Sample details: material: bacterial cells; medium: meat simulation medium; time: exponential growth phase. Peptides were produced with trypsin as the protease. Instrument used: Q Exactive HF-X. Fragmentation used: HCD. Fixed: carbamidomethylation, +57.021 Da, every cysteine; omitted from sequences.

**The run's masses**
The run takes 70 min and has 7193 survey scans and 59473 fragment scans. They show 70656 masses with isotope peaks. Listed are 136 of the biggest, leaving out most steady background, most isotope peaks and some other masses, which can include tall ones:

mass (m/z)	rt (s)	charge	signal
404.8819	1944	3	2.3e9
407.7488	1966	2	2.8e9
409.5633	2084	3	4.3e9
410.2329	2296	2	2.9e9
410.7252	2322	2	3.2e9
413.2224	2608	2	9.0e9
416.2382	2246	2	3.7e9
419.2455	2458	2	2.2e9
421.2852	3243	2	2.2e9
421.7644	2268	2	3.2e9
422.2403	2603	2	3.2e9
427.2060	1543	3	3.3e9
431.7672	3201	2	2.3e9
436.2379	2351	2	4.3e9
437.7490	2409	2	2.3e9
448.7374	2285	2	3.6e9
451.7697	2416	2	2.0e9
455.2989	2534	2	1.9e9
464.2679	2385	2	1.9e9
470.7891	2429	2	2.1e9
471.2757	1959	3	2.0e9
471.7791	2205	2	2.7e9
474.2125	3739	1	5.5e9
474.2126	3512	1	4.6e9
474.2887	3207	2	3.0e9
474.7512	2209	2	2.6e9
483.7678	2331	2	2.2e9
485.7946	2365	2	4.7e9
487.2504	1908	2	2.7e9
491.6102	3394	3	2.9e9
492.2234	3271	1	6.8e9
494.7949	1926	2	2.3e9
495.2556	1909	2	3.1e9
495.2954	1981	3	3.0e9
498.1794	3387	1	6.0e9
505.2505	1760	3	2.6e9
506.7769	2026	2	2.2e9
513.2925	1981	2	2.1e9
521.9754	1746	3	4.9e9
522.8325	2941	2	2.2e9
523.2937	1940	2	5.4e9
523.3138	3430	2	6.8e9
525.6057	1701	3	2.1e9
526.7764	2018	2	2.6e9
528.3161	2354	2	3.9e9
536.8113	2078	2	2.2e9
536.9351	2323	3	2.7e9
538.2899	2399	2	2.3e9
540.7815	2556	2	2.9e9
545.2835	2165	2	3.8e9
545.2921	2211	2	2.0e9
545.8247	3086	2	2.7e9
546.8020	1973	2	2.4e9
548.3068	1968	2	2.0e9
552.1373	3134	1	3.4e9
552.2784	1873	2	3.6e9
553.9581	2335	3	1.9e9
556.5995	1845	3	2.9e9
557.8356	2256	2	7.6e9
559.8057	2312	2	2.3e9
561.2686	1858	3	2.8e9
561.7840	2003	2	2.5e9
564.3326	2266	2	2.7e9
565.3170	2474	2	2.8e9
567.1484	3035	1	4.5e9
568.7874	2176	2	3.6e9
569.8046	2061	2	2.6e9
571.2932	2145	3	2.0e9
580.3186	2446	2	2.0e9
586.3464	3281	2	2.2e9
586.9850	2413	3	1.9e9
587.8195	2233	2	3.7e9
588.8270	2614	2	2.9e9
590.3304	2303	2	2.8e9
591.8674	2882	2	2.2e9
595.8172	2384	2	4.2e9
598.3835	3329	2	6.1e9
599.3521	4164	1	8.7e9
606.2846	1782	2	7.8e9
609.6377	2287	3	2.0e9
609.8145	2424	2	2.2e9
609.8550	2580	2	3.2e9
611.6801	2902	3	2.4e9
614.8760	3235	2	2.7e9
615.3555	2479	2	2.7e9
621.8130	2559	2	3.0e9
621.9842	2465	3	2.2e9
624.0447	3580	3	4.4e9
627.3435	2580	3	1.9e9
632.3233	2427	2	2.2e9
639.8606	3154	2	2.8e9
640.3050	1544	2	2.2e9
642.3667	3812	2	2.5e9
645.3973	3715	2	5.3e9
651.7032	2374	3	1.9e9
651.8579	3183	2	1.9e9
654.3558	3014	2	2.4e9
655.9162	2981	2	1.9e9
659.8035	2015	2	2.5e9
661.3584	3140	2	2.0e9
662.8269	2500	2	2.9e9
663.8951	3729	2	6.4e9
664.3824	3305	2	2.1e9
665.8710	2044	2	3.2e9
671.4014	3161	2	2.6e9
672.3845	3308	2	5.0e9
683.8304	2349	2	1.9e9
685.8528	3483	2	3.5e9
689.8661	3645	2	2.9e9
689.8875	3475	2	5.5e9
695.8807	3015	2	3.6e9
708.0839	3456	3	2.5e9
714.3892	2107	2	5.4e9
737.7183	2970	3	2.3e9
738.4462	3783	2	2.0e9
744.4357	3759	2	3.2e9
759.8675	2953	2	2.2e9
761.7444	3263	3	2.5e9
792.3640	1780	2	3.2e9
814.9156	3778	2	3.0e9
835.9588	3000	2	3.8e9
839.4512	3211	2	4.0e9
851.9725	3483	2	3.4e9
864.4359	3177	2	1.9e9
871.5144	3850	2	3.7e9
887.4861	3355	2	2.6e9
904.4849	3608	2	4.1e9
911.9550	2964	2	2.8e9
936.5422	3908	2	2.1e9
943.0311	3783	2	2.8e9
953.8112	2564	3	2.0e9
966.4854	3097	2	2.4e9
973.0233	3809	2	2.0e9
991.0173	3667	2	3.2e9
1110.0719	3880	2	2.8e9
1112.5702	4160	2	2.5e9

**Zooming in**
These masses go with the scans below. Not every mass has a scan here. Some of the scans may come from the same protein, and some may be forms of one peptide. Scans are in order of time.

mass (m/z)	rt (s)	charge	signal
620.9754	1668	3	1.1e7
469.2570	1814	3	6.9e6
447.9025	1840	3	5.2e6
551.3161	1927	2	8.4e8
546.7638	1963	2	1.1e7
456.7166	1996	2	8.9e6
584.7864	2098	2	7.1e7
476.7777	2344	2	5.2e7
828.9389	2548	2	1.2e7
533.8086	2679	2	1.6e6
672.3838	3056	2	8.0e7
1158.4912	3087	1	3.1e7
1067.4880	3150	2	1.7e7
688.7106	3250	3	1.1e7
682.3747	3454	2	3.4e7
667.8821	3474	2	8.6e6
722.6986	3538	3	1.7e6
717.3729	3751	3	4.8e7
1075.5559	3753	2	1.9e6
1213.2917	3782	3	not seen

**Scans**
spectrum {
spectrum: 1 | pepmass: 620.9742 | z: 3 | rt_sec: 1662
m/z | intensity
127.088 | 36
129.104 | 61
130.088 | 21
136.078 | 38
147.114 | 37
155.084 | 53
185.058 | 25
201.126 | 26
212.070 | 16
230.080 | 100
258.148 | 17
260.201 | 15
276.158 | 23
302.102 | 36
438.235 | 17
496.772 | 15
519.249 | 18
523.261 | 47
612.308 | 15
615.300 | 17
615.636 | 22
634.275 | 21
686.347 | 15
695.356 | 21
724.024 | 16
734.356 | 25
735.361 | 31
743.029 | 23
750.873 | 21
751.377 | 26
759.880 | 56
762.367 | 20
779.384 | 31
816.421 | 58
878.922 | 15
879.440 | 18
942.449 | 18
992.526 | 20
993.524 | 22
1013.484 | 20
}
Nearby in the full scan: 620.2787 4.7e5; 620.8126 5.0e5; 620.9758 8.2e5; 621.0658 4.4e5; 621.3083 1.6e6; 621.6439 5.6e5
Candidates:
1) DNLEEQKELKDNEEK, confident
Interpreted peaks:
y1 +K 147.114
y2 +E 276.158
y4 +NE 519.249
y5 +D 634.275
y6 +K 762.367
y7 2+ +L 438.235
y11 2+ 695.356
y12 2+ +E 759.880
y13 2+ +L 816.421
b2 +DN 230.080
y1-H2O 129.104
y1-NH3 130.088
y2-H2O 258.148
y11-H2O 2+ 686.347
y12-H2O 2+ 750.873
y12-NH3 2+ 751.377
b2-H2O 212.070
p-NH3 3+ 615.300
p-NH3 3+ iso1 615.636

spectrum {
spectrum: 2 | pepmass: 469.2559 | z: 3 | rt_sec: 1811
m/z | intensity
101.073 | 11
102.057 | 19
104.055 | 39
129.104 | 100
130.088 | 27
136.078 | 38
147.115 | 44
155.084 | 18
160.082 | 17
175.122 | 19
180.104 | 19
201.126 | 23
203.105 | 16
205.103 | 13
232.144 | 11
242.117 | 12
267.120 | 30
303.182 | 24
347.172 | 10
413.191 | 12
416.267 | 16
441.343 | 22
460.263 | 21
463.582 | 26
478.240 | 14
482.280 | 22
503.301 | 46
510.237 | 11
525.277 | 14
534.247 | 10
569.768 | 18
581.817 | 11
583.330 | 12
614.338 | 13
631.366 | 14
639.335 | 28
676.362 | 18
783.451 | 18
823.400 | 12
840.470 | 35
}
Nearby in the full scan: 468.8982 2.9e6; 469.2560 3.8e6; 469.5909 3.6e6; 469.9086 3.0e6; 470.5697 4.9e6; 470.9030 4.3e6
Candidates:
1) KDISKENIEAMK, fairly confident
Interpreted peaks:
y1 +K 147.115
y4 +EAM 478.240
y9 2+ 525.277
y10 2+ +I 581.817
y11 2+ +D 639.335
y1-H2O 129.104
y1-NH3 130.088
p-NH3 3+ 463.582
E immonium 102.057
M immonium 104.055

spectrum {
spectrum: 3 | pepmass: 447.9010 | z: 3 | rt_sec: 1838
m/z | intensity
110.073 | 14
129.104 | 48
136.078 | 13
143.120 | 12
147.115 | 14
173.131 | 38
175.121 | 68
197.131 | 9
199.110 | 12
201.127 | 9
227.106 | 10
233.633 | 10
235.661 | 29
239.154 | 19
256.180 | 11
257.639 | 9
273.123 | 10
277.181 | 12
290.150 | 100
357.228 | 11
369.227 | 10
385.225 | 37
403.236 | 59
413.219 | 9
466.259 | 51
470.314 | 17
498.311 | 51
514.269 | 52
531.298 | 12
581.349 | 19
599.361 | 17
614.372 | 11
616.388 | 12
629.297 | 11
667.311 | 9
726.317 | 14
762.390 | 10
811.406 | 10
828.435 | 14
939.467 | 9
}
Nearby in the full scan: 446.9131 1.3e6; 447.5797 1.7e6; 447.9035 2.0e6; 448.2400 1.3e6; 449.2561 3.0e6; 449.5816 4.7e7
Candidates: no reliable match

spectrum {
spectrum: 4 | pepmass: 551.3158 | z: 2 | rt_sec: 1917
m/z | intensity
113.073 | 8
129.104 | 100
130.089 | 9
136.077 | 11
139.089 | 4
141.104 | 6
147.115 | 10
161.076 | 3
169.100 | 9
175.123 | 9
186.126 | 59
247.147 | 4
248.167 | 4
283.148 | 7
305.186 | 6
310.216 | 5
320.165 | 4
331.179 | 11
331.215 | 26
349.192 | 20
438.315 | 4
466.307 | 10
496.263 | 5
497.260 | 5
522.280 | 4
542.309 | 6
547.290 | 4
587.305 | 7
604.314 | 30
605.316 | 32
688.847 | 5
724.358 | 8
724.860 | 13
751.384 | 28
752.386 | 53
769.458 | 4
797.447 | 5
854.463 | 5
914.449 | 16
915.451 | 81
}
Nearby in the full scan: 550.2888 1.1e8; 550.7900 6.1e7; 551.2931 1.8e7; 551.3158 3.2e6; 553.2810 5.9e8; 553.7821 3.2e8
Candidates: none found

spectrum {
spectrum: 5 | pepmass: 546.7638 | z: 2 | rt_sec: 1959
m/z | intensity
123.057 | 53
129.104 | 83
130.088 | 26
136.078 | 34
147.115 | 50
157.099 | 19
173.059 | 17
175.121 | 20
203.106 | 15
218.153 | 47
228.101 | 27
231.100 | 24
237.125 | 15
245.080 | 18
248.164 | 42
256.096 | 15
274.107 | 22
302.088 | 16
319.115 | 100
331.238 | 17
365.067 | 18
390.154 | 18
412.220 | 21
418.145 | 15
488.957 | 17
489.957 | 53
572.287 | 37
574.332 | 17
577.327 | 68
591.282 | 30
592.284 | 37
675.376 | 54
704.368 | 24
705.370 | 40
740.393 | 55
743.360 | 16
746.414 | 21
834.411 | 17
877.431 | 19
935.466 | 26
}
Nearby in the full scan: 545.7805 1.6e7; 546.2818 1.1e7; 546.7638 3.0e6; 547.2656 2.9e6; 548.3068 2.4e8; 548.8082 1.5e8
Candidates: unassigned

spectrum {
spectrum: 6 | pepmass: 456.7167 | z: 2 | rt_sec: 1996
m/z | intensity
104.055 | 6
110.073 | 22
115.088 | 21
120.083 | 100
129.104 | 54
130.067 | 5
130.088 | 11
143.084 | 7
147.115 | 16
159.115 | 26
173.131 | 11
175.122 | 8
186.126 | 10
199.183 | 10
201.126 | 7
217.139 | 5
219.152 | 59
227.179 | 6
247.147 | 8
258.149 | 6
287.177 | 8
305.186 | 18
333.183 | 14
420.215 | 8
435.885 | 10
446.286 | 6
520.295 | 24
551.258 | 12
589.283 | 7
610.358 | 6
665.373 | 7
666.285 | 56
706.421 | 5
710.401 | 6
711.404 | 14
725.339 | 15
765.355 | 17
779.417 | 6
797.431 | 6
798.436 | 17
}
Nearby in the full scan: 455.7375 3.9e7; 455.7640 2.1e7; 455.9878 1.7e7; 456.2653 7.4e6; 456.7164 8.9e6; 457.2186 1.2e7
Candidates:
1) FVDMN[Deamidated]GTK, confident
Interpreted peaks:
y1 +K 147.115
y3 +GT 305.186
y4 +N[Deamidated] 420.215
y5 +M 551.258
y6 +D 666.285
y7 +V 765.355
b2 +FV 247.147
y1-H2O 129.104
y1-NH3 130.088
y3-H2O 287.177
a2 219.152
M immonium 104.055
F immonium 120.083

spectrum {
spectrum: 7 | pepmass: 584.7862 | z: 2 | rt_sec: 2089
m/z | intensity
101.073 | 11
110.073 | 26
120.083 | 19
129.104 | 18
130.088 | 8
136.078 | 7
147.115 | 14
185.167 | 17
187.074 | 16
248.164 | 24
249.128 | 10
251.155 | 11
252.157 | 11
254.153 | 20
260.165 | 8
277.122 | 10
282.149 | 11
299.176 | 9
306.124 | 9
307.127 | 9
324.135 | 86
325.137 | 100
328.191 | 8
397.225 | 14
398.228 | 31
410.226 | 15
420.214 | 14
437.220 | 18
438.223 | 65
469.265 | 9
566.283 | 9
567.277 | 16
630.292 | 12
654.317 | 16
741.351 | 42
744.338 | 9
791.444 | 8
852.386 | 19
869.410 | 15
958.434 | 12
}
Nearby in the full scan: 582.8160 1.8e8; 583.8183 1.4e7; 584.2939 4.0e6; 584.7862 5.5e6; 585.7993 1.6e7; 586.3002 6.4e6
Candidates:
1) EGIQSSFGDTK, confident
Interpreted peaks:
y1 +K 147.115
y2 +T 248.164
y4 +GD 420.214
y6 +SF 654.317
y7 +S 741.351
y8 +Q 869.410
b2 +EG 187.074
y1-H2O 129.104
y1-NH3 130.088
y8-NH3 852.386
b3-H2O 282.149
internal GIQ 299.176
Q immonium 101.073
F immonium 120.083

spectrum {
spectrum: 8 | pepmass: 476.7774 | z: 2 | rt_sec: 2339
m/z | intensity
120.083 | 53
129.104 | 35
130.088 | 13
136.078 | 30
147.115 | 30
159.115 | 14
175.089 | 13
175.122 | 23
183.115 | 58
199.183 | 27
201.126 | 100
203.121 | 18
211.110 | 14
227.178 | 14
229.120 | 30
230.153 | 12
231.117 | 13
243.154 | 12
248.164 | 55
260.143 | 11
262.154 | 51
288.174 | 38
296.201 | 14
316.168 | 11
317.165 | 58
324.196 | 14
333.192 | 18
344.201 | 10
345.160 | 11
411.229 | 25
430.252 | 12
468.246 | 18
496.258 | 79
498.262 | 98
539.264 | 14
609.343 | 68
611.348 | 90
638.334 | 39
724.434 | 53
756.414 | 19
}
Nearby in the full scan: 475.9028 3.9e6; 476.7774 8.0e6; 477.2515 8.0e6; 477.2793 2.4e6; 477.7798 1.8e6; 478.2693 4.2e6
Candidates:
1) EVILSYTK, confident
Interpreted peaks:
y1 +K 147.115
y2 +T 248.164
y3 +Y 411.229
y4 +S 498.262
y5 +L 611.348
y6 +I 724.434
b2 +EV 229.120
y1-H2O 129.104
y1-NH3 130.088
y2-H2O 230.153
b2-H2O 211.110
b3-H2O 324.196
a2 201.126
internal IL-CO 199.183
internal IL 227.178
Y immonium 136.078

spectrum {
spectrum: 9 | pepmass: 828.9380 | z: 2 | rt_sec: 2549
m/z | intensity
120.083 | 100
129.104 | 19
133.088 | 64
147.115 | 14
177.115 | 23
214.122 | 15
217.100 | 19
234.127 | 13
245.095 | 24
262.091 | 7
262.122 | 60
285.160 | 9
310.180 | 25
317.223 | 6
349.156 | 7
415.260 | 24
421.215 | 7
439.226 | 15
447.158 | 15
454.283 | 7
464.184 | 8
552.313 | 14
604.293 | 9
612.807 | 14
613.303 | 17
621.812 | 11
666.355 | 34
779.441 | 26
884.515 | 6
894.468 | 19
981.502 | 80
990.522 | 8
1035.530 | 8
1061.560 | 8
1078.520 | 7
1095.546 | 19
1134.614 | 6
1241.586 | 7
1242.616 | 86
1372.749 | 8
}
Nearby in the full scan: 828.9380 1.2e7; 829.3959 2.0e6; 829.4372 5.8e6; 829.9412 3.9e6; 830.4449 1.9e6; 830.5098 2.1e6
Candidates: unassigned

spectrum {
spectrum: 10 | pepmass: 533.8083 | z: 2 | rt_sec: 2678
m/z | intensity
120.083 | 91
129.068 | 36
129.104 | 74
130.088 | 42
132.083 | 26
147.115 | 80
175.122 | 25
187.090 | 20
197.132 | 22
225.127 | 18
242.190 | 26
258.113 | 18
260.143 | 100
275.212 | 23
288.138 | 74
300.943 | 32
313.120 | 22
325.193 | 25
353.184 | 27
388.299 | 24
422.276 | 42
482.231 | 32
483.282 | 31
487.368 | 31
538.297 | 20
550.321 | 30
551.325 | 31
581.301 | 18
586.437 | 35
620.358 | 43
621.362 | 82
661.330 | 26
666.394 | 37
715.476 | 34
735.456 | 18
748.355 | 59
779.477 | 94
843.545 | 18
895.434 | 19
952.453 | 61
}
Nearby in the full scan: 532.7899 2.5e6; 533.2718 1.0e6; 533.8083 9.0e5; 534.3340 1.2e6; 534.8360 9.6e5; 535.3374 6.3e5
Candidates:
1) TWLKDYLK, confident
Interpreted peaks:
y1 +K 147.115
y4 +DYL 538.297
y5 +K 666.394
y6 +L 779.477
y7 2+ +W 483.282
b2 +TW 288.138
y1-H2O 129.104
y1-NH3 130.088
y2-H2O 242.190
a2 260.143

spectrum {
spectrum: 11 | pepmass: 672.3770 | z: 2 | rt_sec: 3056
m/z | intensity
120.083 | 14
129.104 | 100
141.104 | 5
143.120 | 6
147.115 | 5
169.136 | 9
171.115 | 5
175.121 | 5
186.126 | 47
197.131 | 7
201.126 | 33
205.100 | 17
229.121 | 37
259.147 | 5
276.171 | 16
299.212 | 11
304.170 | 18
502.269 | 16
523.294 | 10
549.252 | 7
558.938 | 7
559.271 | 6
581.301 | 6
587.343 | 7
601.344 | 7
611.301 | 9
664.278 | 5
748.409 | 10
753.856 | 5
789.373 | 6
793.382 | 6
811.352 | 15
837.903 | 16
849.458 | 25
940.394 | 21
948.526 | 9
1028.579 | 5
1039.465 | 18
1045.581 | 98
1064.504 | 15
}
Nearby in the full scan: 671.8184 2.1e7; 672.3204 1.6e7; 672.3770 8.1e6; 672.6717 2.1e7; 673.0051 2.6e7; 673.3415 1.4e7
Candidates: no reliable match

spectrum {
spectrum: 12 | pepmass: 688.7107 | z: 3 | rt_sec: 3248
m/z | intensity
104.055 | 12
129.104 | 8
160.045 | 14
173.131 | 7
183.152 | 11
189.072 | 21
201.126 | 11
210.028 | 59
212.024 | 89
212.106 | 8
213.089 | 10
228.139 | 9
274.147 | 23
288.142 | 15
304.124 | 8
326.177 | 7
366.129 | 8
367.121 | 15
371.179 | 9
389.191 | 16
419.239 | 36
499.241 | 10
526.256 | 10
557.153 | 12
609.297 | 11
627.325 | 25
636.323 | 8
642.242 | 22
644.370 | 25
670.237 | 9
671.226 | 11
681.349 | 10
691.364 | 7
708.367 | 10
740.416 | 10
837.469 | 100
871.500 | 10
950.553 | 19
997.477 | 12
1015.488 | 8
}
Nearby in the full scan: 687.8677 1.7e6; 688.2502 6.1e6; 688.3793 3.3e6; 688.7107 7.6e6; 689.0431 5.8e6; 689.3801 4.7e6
Candidates:
1) MGVTPDIAETVIPLGANTHK, fairly confident
Interpreted peaks:
y6 627.325
y7 +L 740.416
y8 +P 837.469
y8 2+ 419.239
y9 +I 950.553
b2 +MG 189.072
b3 +V 288.142
b4 +T 389.191
b10 1015.488
y1-H2O 129.104
b4-H2O 371.179
b10-H2O 997.477
internal PDI 326.177
internal PDIAE 526.256
M immonium 104.055

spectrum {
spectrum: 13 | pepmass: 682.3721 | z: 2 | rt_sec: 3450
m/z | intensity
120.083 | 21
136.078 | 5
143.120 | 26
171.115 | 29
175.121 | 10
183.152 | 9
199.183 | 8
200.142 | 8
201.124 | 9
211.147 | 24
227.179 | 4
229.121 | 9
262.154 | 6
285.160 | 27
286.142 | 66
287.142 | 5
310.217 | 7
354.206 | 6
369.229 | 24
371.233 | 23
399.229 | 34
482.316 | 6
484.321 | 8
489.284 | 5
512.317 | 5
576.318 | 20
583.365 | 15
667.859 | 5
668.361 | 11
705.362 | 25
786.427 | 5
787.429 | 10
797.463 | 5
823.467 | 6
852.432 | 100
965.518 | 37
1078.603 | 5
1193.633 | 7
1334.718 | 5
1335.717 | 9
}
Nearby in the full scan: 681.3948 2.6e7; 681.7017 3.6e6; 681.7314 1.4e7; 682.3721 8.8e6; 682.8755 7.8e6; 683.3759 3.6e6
Candidates:
1) GLDLIFESNLSR, confident
Interpreted peaks:
y1 +R 175.121
y2 +S 262.154
y4 +NL 489.284
y5 +S 576.318
y6 +E 705.362
y7 +F 852.432
y8 +I 965.518
y9 +L 1078.603
y10 +D 1193.633
b2 +GL 171.115
b3 +D 286.142
b4 +L 399.229
b5 +I 512.317
a2 143.120
a4 371.233
a5 484.321
internal LI-CO 199.183
internal LS 201.124
internal LI 227.179
internal LD 229.121
F immonium 120.083
Probable second peptide in the scan: LGFGVTHSEGLFDVTIPPR (3+, m/z 681.37): y3 369.229, y4 482.316, y5 583.365, y7 797.463

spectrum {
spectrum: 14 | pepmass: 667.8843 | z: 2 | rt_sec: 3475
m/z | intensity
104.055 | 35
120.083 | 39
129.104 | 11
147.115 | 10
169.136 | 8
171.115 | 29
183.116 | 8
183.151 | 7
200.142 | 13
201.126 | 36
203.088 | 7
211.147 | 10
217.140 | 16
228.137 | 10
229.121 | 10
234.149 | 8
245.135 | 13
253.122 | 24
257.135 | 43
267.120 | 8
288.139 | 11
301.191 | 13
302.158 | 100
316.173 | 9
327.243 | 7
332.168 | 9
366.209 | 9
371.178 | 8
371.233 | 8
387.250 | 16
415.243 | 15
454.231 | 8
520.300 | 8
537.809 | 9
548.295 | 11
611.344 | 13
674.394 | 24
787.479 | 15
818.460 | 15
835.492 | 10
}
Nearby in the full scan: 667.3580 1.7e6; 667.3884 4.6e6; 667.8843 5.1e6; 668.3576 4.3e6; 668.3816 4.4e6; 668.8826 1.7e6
Candidates: unassigned

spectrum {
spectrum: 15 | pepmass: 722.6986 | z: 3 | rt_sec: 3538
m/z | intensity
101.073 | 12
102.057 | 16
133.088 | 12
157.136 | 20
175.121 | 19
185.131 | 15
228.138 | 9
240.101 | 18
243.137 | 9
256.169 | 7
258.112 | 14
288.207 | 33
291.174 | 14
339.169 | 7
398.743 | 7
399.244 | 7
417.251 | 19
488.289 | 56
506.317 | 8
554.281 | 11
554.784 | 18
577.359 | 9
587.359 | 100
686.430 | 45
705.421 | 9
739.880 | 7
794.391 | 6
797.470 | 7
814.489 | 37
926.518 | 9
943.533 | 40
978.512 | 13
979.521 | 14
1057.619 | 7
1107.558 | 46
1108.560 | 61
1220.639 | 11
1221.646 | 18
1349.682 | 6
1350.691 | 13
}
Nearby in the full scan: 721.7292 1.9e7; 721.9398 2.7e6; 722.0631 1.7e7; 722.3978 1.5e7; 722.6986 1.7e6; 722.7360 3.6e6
Candidates:
1) LNDLFHYQLSDINWM[Oxidation]LK, tentative
Interpreted peaks:
b2 +LN 228.138

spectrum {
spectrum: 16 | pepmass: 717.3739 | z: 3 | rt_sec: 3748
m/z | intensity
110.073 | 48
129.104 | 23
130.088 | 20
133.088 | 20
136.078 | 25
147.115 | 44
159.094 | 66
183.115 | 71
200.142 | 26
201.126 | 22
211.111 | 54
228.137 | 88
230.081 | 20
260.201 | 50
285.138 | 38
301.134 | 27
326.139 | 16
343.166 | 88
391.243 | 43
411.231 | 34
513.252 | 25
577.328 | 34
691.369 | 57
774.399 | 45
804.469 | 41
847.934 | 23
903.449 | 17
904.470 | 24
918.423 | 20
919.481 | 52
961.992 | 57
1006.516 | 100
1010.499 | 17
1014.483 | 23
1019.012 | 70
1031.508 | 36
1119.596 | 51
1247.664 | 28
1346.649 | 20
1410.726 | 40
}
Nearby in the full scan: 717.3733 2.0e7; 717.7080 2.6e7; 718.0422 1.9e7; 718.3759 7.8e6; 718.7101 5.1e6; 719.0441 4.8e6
Candidates:
1) LNDLFHYQLSDINWMLK, confident
Interpreted peaks:
y1 +K 147.115
y2 +L 260.201
y3 +M 391.243
y4 +W 577.328
y5 +N 691.369
y7 +DI 919.481
y8 +S 1006.516
y9 +L 1119.596
y10 +Q 1247.664
y11 +Y 1410.726
y12 2+ +H 774.399
y13 2+ +F 847.934
y14 2+ +L 904.470
y15 2+ +D 961.992
y16 2+ +N 1019.012
b2 +LN 228.137
b3 +D 343.166
b7 903.449
b8 +Q 1031.508
b11 +LSD 1346.649
y1-H2O 129.104
y1-NH3 130.088
y16-NH3 2+ 1010.499
b2-NH3 211.111
b3-NH3 326.139
b8-NH3 1014.483
a2 200.142
internal LS-H2O 183.115
internal LS 201.126
internal ND 230.081
internal FH 285.138
internal HY 301.134
internal DLFH 513.252
H immonium 110.073
Y immonium 136.078
W immonium 159.094

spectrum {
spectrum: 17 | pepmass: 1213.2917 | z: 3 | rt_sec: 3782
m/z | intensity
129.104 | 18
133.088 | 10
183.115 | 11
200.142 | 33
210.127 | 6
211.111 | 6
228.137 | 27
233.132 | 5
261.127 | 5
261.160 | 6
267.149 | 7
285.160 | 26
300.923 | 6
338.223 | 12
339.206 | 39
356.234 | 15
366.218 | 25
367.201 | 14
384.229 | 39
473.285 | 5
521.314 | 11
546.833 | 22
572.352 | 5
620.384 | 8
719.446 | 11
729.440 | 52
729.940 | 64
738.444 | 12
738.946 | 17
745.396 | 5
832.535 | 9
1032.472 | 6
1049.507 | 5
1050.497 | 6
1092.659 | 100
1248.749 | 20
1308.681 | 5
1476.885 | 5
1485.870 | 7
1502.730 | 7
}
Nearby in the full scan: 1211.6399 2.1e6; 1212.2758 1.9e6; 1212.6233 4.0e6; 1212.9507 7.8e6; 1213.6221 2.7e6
Candidates: unknown

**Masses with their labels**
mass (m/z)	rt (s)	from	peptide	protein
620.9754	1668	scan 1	DNLEEQKELKDNEEK	Uncharacterized protein (A0A2R7ZR26)
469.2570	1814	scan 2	KDISKENIEAMK	Uncharacterized protein (A0A2R7ZR26)
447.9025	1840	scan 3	unlabelled	-
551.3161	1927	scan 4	unlabelled	-
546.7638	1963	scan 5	unlabelled	-
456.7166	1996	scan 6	FVDMN[Deamidated]GTK	Uncharacterized protein (A0A2R7ZR26)
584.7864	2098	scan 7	EGIQSSFGDTK	Uncharacterized protein (A0A2R7ZR26)
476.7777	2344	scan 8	EVILSYTK	Uncharacterized protein (A0A2R7ZR26)
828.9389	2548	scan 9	unlabelled	-
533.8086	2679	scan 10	TWLKDYLK	Sodium:proton antiporter (A0A2R8A2H5)
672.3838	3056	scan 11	unlabelled	-
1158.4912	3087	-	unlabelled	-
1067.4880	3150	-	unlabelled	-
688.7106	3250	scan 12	MGVTPDIAETVIPLGANTHK	Sodium:proton antiporter (A0A2R8A2H5)
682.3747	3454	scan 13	GLDLIFESNLSR	Uncharacterized protein (A0A2R7ZR26)
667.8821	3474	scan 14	unlabelled	-
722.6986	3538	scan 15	LNDLFHYQLSDINWM[Oxidation]LK (only a guess)	Uncharacterized protein (A0A2R7ZR26), if the peptide is right
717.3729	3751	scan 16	LNDLFHYQLSDINWMLK	Uncharacterized protein (A0A2R7ZR26)
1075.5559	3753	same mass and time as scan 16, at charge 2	LNDLFHYQLSDINWMLK	Uncharacterized protein (A0A2R7ZR26)
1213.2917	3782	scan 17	unlabelled	-

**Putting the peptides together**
- Scans 1, 2, 6, 7, 8, 13 and 16: 7 peptides of Uncharacterized protein (CKN69_03355, A0A2R7ZR26). These scans cover residues 6-20, 124-143, 163-174 and 189-224 of its 245 residues. Scan 15 may belong here too.
- Scans 10 and 12: 2 peptides of Sodium:proton antiporter (CKN69_02130, A0A2R8A2H5). These scans cover residues 283-302 and 406-413 of its 417 residues.